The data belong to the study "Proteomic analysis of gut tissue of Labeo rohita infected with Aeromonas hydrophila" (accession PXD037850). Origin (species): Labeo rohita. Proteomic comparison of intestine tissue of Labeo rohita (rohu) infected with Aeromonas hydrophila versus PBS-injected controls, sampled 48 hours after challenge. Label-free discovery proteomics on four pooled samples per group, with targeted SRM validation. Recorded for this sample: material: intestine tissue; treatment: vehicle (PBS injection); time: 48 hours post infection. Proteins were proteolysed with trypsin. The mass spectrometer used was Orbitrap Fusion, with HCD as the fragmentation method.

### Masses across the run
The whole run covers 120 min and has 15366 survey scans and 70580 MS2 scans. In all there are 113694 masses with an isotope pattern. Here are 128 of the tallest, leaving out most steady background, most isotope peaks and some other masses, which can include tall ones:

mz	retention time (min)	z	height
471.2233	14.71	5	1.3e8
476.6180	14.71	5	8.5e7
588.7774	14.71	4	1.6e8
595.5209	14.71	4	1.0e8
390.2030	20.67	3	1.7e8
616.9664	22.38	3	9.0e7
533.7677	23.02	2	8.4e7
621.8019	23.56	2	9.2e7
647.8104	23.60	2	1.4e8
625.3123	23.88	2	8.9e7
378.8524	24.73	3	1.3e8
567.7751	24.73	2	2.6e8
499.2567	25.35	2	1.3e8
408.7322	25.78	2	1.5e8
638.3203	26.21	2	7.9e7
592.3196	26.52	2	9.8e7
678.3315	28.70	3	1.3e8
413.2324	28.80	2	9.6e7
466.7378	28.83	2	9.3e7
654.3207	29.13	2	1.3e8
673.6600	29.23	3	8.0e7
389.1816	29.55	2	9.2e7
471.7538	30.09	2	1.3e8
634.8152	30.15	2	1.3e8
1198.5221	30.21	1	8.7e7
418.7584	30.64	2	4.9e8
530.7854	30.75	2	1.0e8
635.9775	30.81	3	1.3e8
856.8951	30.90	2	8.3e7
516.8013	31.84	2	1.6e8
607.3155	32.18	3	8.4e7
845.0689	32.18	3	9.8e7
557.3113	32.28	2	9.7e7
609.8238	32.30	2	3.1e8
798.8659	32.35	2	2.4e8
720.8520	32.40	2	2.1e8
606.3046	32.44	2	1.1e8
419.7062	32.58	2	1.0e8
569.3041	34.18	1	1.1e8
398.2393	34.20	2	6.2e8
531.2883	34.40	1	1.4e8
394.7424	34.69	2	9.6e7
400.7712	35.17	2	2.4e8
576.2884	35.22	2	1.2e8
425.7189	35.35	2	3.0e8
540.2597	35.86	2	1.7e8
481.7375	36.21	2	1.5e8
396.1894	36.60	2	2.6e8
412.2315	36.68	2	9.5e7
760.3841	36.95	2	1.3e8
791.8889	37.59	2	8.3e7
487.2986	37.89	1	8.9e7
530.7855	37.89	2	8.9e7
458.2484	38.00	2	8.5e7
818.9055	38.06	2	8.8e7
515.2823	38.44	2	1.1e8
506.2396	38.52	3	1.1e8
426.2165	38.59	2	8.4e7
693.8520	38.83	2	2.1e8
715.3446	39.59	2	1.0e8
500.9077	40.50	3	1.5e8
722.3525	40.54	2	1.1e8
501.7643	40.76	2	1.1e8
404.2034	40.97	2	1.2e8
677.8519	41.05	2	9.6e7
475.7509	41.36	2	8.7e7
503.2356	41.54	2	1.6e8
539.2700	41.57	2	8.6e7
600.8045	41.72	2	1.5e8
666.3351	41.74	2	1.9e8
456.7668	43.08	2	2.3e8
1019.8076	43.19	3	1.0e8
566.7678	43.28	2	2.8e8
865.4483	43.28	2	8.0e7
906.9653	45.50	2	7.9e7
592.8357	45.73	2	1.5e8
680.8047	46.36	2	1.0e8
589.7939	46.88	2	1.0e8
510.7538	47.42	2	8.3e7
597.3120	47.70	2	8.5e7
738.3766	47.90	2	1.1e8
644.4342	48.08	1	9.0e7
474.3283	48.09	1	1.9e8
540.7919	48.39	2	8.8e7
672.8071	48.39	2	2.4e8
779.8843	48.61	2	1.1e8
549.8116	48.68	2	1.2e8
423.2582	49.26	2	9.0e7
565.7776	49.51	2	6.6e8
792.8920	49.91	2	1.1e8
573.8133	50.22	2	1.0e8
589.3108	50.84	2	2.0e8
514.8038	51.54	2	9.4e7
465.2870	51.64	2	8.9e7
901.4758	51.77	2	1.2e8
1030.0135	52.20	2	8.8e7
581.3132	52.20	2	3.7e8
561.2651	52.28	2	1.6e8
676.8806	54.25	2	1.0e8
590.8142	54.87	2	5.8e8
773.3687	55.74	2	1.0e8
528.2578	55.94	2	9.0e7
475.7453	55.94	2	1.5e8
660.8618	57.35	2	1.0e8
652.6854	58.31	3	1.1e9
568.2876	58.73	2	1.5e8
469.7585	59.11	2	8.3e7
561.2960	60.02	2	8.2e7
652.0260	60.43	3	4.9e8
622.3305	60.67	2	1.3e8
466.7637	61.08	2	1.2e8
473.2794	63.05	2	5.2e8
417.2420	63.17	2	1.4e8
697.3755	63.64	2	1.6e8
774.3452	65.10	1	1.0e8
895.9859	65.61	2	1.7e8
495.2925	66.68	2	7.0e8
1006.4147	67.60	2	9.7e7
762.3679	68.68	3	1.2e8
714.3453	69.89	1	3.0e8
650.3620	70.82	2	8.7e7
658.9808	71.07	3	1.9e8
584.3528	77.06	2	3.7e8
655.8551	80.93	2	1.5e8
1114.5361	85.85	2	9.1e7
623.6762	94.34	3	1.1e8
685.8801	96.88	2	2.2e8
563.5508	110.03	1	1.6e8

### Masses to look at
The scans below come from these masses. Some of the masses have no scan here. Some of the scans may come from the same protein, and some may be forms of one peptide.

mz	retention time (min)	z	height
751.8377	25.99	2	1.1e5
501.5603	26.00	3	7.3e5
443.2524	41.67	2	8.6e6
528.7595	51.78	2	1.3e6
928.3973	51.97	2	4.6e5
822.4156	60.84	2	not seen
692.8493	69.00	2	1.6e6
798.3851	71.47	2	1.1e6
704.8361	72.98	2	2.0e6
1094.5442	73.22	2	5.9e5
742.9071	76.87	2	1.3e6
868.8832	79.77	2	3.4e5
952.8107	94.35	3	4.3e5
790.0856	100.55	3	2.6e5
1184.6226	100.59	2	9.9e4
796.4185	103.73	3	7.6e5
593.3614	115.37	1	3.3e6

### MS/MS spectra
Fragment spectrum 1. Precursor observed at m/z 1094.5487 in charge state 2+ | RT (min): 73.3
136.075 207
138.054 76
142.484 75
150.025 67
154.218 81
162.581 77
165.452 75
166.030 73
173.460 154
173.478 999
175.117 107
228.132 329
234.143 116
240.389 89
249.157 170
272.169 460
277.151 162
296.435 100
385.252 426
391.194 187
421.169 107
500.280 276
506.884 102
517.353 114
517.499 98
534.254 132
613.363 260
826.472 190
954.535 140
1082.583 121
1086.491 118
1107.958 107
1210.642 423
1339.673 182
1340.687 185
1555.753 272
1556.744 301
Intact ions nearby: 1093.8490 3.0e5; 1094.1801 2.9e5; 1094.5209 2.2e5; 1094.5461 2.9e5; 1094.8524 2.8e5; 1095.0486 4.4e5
Interpretation: VQYELSEEGAQQNVIDLPR
Confidence: 99%
From: Fibronectin (ROHU_018088, A0A498NCX8)
Assignments: y1 at 175.117, y2 at 272.169, y3 at 385.252, y4 at 500.280, y5 at 613.363, y7 at 826.472, y8 at 954.535, y9 at 1082.583, y11 at 1210.642, y12 at 1339.673, y14 at 1555.753, b2 at 228.132, b3 at 391.194, internal-QYE at 421.169, internal-QYEL at 534.254, imm Y at 136.075, y12 13C at 1340.687, y14 13C at 1556.744

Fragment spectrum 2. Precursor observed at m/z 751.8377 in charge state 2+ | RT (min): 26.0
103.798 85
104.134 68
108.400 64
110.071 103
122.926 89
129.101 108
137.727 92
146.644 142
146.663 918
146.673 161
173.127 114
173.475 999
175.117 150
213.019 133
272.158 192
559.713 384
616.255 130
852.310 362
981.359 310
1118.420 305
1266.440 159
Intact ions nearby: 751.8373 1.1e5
Interpretation: SLAIHESGC(cam)SDNGR
Confidence: 90%
From: Fibronectin (ROHU_018088, A0A498NCX8)
Assignments: y1 at 175.117, y9 at 981.359, y10 at 1118.420, y10^2 at 559.713, y11^2 at 616.255, b3 at 272.158, a2 at 173.127, imm H at 110.071

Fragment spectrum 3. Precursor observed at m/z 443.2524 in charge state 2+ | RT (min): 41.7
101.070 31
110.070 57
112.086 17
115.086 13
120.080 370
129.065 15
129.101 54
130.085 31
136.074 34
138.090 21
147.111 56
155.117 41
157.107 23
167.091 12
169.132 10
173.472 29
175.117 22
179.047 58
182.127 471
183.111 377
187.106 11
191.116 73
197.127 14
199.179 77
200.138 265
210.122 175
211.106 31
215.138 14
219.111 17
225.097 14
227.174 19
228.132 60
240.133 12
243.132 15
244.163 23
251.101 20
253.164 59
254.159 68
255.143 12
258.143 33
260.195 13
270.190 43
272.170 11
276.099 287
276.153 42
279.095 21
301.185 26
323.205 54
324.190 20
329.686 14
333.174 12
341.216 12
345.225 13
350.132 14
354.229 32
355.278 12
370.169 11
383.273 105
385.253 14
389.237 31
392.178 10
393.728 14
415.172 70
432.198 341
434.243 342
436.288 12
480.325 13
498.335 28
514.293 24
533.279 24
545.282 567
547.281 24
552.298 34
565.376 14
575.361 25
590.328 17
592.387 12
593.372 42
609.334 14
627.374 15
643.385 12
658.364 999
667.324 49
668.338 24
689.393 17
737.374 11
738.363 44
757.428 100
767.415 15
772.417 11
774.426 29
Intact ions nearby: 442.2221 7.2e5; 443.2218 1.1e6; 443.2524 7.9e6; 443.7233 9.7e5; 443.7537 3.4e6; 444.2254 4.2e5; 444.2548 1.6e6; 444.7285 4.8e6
Interpretation: LGGLLPC(cam)R
Confidence: 85%
Competing matches: LGGLLC(cam)PR, probability 10%
From: C-type lectin domain family 4 member M (H4Q32_022944, A0ABQ8MSN7)
Assignments, assuming the first: y1 at 175.117, y3 at 432.198, y4 at 545.282, y5 at 658.364, y5^2 at 329.686, b3 at 228.132, b4 at 341.216, y1-18 at 157.107, y3-17 at 415.172, b3-18 at 210.122, b4-18 at 323.205, b5-18 at 436.288, a3 at 200.138, prec-18^2 at 434.243, internal-LL-28 at 199.179, internal-LL at 227.174, imm R-17 at 112.086

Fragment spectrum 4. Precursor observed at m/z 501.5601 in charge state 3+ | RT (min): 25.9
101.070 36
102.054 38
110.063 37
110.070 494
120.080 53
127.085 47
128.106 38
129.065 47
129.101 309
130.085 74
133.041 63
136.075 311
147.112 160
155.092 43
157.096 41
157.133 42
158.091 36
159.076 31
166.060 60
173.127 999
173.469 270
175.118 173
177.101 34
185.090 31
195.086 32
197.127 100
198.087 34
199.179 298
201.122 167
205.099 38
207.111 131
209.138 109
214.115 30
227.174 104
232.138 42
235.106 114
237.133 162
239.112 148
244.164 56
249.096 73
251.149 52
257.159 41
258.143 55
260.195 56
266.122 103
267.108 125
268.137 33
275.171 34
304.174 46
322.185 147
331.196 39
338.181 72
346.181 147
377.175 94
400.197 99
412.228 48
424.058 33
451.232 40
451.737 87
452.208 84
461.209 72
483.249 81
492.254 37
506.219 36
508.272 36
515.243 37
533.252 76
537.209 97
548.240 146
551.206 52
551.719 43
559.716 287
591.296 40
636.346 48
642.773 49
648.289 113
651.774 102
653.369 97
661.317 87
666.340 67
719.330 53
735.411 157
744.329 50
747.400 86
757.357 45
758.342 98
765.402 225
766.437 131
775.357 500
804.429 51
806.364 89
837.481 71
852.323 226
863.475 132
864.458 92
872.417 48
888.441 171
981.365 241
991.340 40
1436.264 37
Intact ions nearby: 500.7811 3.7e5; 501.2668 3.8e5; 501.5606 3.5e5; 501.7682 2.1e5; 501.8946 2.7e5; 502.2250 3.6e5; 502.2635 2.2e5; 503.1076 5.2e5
Same neutral mass as scan 2, at another charge and at about the same time. The peaks in common include scan 2's y1, y9 and y10^2.
Interpretation: SLAIHESGC(cam)SDNGR
Confidence: 99%
From: Fibronectin (ROHU_018088, A0A498NCX8)
Assignments: y1 at 175.118, y2 at 232.138, y3 at 346.181, y4 at 461.209, y5 at 548.240, y8 at 852.323, y9 at 981.365, y10^2 at 559.716, y12^2 at 651.774, b2 at 201.122, y1-17 at 158.091, y10-17^2 at 551.206, y12-18^2 at 642.773, a2 at 173.127, a3 at 244.164, internal-AIH at 322.185, imm E at 102.054, imm H at 110.070, imm C(cam) at 133.041

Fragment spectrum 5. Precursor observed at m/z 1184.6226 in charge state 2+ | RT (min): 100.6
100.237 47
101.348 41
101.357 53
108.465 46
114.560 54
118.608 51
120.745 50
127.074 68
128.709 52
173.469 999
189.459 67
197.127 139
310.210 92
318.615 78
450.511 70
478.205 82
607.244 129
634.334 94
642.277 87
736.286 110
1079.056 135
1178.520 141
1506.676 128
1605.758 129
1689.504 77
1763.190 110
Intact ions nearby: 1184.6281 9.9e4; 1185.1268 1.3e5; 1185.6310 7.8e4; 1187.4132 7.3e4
Interpretation: VLPVINQVDVLTDLLEEGNC(cam)K
Confidence: 90%
From: Fibronectin (ROHU_018088, A0A498NCX8)
Assignments: y4 at 478.205, y5 at 607.244, y6 at 736.286, y10 at 1178.520, b3 at 310.210

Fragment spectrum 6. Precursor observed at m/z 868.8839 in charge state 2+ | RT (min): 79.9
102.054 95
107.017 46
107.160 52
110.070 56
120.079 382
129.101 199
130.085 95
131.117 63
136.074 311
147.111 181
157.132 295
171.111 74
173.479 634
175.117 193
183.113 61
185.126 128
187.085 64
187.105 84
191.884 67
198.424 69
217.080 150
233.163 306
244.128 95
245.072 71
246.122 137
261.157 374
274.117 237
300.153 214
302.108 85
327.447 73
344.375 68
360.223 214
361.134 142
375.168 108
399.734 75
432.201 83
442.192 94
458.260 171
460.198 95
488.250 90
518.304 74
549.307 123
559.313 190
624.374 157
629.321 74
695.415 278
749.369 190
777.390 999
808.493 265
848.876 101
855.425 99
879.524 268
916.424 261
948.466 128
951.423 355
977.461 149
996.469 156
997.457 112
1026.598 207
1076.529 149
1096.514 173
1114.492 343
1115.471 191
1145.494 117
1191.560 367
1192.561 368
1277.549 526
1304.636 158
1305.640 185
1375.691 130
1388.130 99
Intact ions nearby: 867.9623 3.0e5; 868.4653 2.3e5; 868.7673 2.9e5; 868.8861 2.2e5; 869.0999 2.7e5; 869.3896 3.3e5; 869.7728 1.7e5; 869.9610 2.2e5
Interpretation: TDSGVYYSN(deam)GMSWIR
Confidence: 95%
From: Fibronectin (ROHU_018088, A0A498NCX8)
Assignments: y1 at 175.117, y6 at 749.369, y8 at 951.423, y9 at 1114.492, y10 at 1277.549, b2 at 217.080, b4 at 361.134, b5 at 460.198, b5-18 at 442.192, imm Y at 136.074

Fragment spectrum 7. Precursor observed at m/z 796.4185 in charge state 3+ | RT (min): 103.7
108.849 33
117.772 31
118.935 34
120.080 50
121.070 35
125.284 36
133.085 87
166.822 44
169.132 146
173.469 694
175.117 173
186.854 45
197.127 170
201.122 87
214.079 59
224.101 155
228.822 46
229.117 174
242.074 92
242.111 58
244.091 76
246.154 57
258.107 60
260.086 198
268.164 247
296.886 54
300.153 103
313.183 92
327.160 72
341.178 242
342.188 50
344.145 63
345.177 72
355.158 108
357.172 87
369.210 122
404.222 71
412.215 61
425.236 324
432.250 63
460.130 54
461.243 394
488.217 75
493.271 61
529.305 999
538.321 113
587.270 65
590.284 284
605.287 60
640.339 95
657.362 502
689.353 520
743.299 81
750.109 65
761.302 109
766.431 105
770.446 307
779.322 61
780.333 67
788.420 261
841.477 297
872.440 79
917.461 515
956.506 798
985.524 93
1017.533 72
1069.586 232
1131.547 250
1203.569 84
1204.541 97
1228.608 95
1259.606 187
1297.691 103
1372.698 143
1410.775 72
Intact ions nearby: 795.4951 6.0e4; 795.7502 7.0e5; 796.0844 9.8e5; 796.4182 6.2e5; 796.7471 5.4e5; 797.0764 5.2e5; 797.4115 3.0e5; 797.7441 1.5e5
Interpretation: unidentified

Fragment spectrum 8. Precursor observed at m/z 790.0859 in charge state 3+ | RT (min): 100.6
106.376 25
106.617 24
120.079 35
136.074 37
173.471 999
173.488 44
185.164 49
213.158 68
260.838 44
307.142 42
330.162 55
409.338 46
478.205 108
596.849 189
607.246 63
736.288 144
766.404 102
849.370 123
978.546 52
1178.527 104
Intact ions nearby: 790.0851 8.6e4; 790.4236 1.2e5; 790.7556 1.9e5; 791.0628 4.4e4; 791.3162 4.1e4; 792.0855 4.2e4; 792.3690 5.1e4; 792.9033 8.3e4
Same neutral mass as scan 5, at another charge and at about the same time. Shared peaks include scan 5's y4, y5, y6 and y10.
Interpretation: VLPVINQVDVLTDLLEEGNC(cam)K
Confidence: 90%
From: Fibronectin (ROHU_018088, A0A498NCX8)
Assignments: y2 at 307.142, y4 at 478.205, y5 at 607.246, y6 at 736.288, y7 at 849.370, y10 at 1178.527, b2 at 213.158, b9 at 978.546, a2 at 185.164, internal-LTD at 330.162

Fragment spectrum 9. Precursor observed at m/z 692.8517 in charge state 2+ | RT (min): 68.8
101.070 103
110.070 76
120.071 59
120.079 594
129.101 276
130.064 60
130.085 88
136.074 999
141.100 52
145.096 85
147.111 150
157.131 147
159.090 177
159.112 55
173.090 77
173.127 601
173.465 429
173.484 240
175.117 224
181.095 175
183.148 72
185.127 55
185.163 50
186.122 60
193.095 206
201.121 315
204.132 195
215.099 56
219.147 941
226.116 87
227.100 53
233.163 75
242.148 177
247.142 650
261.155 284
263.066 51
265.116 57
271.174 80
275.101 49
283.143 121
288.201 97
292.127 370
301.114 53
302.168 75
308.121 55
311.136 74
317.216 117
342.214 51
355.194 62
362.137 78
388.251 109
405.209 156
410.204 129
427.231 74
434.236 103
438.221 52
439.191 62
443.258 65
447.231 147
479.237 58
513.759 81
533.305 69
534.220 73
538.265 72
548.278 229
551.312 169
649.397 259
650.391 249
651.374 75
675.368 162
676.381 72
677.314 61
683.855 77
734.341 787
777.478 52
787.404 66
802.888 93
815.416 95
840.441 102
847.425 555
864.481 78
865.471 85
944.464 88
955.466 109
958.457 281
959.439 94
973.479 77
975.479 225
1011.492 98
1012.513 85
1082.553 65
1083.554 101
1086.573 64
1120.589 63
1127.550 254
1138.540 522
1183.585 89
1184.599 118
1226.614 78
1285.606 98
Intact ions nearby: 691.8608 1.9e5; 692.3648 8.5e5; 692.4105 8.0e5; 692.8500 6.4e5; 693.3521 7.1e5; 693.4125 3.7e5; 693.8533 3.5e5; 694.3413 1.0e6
Interpretation: VFYQIGETWNK
Confidence: 99%
From: Fibronectin (ROHU_018088, A0A498NCX8)
Assignments: y1 at 147.111, y2 at 261.155, y3 at 447.231, y4 at 548.278, y5 at 677.314, y6 at 734.341, y7 at 847.425, y8 at 975.479, y9 at 1138.540, y10 at 1285.606, b2 at 247.142, b3 at 410.204, b4 at 538.265, y1-18 at 129.101, y1-17 at 130.085, y8-17 at 958.457, y8-18^2 at 479.237, a2 at 219.147, internal-QI at 242.148, internal-FY-28 at 283.143, internal-YQ at 292.127, internal-FY at 311.136, internal-YQI at 405.209, internal-FYQ at 439.191, imm Q at 101.070, imm F at 120.079, imm Y at 136.074, imm W at 159.090

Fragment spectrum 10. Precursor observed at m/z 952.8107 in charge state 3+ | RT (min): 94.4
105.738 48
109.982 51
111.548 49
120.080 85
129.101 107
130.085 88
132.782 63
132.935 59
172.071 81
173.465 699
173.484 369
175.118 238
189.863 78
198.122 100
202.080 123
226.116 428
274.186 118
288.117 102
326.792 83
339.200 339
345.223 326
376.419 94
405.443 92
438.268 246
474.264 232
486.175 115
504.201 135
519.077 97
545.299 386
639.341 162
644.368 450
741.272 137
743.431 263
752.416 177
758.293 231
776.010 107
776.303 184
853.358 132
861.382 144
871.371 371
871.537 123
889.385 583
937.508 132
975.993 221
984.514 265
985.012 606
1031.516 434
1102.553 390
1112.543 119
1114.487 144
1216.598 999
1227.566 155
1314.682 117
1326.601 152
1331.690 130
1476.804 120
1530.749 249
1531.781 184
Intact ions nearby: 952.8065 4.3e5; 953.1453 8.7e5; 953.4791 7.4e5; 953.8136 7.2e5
Interpretation: EGTDTSQGIPQLVSNINAC(cam)QVVAEAVR
Confidence: 99%
From: T-complex protein 1 subunit eta (H4Q32_001200, A0ABQ8MKI8)
Assignments: y1 at 175.118, y2 at 274.186, y3 at 345.223, y4 at 474.264, y5 at 545.299, y6 at 644.368, y7 at 743.431, y9 at 1031.516, y10 at 1102.553, y11 at 1216.598, y14 at 1530.749, y18^2 at 984.514, b3 at 288.117, b5 at 504.201, b8 at 776.303, b9 at 889.385, b11 at 1114.487, b12 at 1227.566, y18-17^2 at 975.993, b5-18 at 486.175, b8-18 at 758.293, b9-18 at 871.371, internal-PQ-28 at 198.122, internal-SN at 202.080, internal-PQ at 226.116, internal-IPQ at 339.200, internal-PQLV at 438.268, internal-PQLVSN at 639.341, y18^2 13C at 985.012

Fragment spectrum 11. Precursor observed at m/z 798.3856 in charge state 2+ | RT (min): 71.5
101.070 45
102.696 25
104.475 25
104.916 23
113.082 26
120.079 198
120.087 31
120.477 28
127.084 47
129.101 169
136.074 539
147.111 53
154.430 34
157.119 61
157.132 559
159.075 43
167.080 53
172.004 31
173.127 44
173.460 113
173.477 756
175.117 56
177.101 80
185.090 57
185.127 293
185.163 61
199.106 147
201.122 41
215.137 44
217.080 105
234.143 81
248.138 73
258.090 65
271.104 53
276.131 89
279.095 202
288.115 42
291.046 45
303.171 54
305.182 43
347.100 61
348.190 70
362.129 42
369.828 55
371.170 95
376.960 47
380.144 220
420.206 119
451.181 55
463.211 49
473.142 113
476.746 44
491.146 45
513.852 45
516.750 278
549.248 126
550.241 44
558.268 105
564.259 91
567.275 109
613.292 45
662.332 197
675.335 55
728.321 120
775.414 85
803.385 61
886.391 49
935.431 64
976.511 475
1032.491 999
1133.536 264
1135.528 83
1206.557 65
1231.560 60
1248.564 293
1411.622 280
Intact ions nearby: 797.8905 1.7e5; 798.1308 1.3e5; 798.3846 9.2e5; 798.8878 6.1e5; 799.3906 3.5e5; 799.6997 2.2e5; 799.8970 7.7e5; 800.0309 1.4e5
Interpretation: AIYDTPC(cam)ILEDASK
Confidence: 99%
From: 26S proteasome non-ATPase regulatory subunit 12 (ROHU_021866, A0A498MYH7)
Assignments: y1 at 147.111, y2 at 234.143, y3 at 305.182, y4 at 420.206, y5 at 549.248, y6 at 662.332, y7 at 775.414, y8 at 935.431, y9 at 1032.491, y9^2 at 516.750, y10 at 1133.536, y10^2 at 567.275, y11 at 1248.564, y12 at 1411.622, b2 at 185.127, b3 at 348.190, b4 at 463.211, b5 at 564.259, y1-18 at 129.101, y10-18^2 at 558.268, y11-17 at 1231.560, a2 at 157.132, internal-AS at 159.075, internal-TP at 199.106, internal-DT at 217.080, internal-PC(cam) at 258.090, internal-YD at 279.095, internal-YDT-18 at 362.129, internal-PC(cam)I at 371.170, internal-YDT at 380.144, internal-PC(cam)ILE at 613.292, internal-PC(cam)ILED at 728.321, imm Y at 136.074

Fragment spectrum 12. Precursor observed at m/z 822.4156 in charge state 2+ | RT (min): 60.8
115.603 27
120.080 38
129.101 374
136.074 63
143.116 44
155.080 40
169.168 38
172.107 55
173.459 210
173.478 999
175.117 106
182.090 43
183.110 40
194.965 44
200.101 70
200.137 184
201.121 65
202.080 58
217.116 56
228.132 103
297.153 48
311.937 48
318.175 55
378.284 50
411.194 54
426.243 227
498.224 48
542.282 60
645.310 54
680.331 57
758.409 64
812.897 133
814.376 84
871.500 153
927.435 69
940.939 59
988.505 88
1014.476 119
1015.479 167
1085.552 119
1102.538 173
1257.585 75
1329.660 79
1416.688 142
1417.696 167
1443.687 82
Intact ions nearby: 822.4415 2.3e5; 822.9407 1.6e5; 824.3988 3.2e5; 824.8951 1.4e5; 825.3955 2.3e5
Interpretation: NLSNINTELQDVQR
Confidence: 80%
From: Vesicle-trafficking protein SEC22b-B (H4Q32_007438, A0ABQ8MGB4), if the peptide is right
Assignments: y1 at 175.117, y6 at 758.409, y8 at 988.505, y9 at 1102.538, y11 at 1329.660, y12 at 1416.688, b2 at 228.132, b5 at 542.282, b3-18 at 297.153, b4-18 at 411.194, a2 at 200.137, y12 13C at 1417.696

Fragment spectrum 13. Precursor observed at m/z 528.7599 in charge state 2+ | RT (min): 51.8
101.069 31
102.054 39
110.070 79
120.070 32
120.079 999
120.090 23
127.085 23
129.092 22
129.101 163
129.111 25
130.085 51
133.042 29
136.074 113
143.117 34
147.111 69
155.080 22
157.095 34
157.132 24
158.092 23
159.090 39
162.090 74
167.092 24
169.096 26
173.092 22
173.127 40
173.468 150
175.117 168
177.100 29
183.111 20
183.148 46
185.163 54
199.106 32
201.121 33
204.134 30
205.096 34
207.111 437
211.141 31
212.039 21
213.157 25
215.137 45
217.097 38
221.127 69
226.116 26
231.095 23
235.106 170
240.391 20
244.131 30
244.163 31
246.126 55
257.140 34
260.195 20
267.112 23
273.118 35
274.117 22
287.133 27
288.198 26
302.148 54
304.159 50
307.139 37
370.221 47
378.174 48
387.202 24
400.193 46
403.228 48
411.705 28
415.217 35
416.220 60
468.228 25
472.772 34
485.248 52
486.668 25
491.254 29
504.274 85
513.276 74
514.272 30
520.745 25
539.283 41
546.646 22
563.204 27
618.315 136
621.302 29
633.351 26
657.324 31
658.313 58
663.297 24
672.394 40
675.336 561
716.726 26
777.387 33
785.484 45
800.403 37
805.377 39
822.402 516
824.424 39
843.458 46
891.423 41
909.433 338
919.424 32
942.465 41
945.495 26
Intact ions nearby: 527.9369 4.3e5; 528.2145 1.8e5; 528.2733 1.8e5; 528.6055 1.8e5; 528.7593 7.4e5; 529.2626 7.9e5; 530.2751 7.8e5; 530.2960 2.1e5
Interpretation: FSFGNTVER
Confidence: 99%
From: UDP-glucuronosyltransferase 2C1-like isoform X1 (ROHU_035372, A0A498LL83)
Assignments: y1 at 175.117, y2 at 304.159, y3 at 403.228, y4 at 504.274, y5 at 618.315, y6 at 675.336, y7 at 822.402, y7^2 at 411.705, y8 at 909.433, b2 at 235.106, y1-17 at 158.092, y2-17 at 287.133, y6-18 at 657.324, y6-17 at 658.313, y7-17 at 805.377, y8-18 at 891.423, b2-18 at 217.097, a2 at 207.111, internal-TV-28 at 173.127, internal-FG-28 at 177.100, internal-TV-18 at 183.111, internal-TV at 201.121, internal-FG at 205.096, internal-GNT at 273.118, imm E at 102.054, imm F at 120.079, imm R at 129.111

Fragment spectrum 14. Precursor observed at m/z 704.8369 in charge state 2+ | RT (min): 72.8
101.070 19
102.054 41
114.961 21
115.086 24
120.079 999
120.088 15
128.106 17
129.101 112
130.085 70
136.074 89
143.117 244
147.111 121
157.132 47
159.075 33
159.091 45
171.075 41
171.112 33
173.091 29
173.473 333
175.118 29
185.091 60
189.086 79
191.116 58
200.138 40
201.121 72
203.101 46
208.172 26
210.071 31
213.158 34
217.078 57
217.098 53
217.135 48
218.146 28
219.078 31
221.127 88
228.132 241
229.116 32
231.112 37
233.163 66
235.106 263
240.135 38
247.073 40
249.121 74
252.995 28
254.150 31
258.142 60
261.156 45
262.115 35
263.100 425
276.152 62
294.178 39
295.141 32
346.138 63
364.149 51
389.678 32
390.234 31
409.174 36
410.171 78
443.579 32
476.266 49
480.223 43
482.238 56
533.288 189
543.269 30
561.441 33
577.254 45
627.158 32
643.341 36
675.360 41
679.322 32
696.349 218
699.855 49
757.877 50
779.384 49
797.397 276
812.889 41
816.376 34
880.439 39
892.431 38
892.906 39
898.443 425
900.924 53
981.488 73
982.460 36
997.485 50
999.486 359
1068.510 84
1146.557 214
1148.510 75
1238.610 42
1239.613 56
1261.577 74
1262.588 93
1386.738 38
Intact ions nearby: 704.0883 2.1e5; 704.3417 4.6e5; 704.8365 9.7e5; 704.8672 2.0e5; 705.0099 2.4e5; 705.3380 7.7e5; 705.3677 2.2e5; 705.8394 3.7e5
Interpretation: FDFTTTYGSLEK
Confidence: 99%
From: Fibronectin (ROHU_018088, A0A498NCX8)
Assignments: y1 at 147.111, y2 at 276.152, y4 at 476.266, y5 at 533.288, y6 at 696.349, y7 at 797.397, y8 at 898.443, y9 at 999.486, y10 at 1146.557, y11 at 1261.577, b2 at 263.100, b3 at 410.171, y1-18 at 129.101, y1-17 at 130.085, y2-18 at 258.142, y6-17 at 679.322, y7-18 at 779.384, y8-18 at 880.439, y9-18 at 981.488, y9-17 at 982.460, a2 at 235.106, internal-TT-18 at 185.091, internal-SL at 201.121, internal-TT at 203.101, internal-FT-28 at 221.127, internal-FT-18 at 231.112, internal-FT at 249.121, internal-DFT-18 at 346.138, internal-DFT at 364.149, imm E at 102.054, imm F at 120.079, imm Y at 136.074, y11 13C at 1262.588

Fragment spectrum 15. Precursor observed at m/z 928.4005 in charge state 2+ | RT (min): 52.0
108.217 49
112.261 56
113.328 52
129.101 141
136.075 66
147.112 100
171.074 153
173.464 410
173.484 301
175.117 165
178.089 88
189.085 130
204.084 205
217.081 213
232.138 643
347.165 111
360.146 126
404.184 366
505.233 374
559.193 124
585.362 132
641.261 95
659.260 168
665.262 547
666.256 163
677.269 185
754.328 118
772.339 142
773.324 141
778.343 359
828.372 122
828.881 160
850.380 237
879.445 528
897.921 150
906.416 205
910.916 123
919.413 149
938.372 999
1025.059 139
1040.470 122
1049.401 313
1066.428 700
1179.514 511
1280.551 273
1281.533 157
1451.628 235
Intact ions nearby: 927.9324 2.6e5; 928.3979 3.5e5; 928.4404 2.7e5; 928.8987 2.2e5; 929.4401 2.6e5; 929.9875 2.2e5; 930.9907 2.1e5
Interpretation: TDTSGNTLQC(cam)LC(cam)TGN(deam)GR
Confidence: 99%
From: Fibronectin (ROHU_018088, A0A498NCX8)
Assignments: y1 at 175.117, y2 at 232.138, y3 at 347.165, y4 at 404.184, y5 at 505.233, y6 at 665.262, y7 at 778.343, y8 at 938.372, y9 at 1066.428, y10 at 1179.514, y11 at 1280.551, y13 at 1451.628, b2 at 217.081, b7 at 677.269, y9-17 at 1049.401, b6-17 at 559.193, b7-18 at 659.260, b8-18 at 772.339, b8-17 at 773.324, a2 at 189.085, internal-TSGN at 360.146

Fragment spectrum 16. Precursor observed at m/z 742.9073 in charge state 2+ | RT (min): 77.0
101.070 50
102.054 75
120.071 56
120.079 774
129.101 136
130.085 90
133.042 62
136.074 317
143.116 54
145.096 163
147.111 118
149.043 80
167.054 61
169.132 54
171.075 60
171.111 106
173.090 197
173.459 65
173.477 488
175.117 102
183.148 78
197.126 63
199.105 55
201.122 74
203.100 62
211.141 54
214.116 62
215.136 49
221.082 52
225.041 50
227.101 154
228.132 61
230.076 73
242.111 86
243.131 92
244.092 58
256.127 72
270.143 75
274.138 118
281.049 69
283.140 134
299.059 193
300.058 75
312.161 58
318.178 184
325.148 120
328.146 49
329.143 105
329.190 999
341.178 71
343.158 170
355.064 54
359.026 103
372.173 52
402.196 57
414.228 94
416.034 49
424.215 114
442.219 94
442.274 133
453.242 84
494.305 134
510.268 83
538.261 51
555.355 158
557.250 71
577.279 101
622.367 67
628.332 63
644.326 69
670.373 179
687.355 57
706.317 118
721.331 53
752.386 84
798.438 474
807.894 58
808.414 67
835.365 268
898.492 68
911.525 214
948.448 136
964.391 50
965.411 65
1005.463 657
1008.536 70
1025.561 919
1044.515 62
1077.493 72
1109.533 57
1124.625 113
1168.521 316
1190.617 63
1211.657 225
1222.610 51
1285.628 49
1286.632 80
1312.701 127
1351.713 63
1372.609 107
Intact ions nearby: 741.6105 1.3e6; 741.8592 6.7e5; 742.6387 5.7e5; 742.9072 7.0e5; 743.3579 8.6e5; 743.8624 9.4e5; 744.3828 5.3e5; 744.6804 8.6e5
Interpretation: TATSVNIQDLLPGR
Confidence: 99%
From: Fibronectin (ROHU_018088, A0A498NCX8)
Assignments: y1 at 175.117, y3 at 329.190, y4 at 442.274, y5 at 555.355, y6 at 670.373, y7 at 798.438, y8 at 911.525, y9 at 1025.561, y10 at 1124.625, y11 at 1211.657, y12 at 1312.701, b2 at 173.090, b3 at 274.138, b7 at 687.355, y3-17 at 312.161, y9-17 at 1008.536, b3-18 at 256.127, b4-18 at 343.158, b5-18 at 442.219, b6-17 at 557.250, a2 at 145.096, internal-TSVN at 402.196, internal-SVNI at 414.228, imm Q at 101.070
Further peaks fit a co-eluting peptide: LGFYGLEESDLDK [z=2] - y1 at 147.111, b2 at 171.111, b3 at 318.178, b5 at 538.261, y5 at 577.279, y6 at 706.317, y7 at 835.365, y8 at 948.448, y9 at 1005.463, y10 at 1168.521, y12 at 1372.609

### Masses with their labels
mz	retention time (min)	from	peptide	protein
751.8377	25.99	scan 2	SLAIHESGC(cam)SDNGR	Fibronectin (A0A498NCX8)
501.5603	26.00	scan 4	SLAIHESGC(cam)SDNGR	Fibronectin (A0A498NCX8)
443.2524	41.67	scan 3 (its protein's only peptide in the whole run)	LGGLLPC(cam)R	C-type lectin domain family 4 member M (A0ABQ8MSN7) (rests on one peptide)
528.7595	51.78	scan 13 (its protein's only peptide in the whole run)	FSFGNTVER	UDP-glucuronosyltransferase 2C1-like isoform X1 (A0A498LL83) (rests on one peptide)
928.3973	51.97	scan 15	TDTSGNTLQC(cam)LC(cam)TGN(deam)GR	Fibronectin (A0A498NCX8)
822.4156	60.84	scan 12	NLSNINTELQDVQR (uncertain)	Vesicle-trafficking protein SEC22b-B (A0ABQ8MGB4), if the peptide is right
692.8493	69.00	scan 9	VFYQIGETWNK	Fibronectin (A0A498NCX8)
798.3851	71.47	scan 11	AIYDTPC(cam)ILEDASK	26S proteasome non-ATPase regulatory subunit 12 (A0A498MYH7)
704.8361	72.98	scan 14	FDFTTTYGSLEK	Fibronectin (A0A498NCX8)
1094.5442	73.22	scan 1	VQYELSEEGAQQNVIDLPR	Fibronectin (A0A498NCX8)
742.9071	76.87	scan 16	TATSVNIQDLLPGR	Fibronectin (A0A498NCX8)
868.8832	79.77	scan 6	TDSGVYYSN(deam)GMSWIR	Fibronectin (A0A498NCX8)
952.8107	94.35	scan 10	EGTDTSQGIPQLVSNINAC(cam)QVVAEAVR	T-complex protein 1 subunit eta (A0ABQ8MKI8)
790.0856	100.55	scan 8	VLPVINQVDVLTDLLEEGNC(cam)K	Fibronectin (A0A498NCX8)
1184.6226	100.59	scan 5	VLPVINQVDVLTDLLEEGNC(cam)K	Fibronectin (A0A498NCX8)
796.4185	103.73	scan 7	unassigned	-
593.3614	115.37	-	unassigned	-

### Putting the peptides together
- Scans 1, 2, 4, 5, 6, 8, 9, 14, 15 and 16: 8 peptides of Fibronectin (ROHU_018088, A0A498NCX8). These scans cover residues 27-40, 231-247, 274-309, 554-564, 650-661 and 703-735 of its 2343 residues.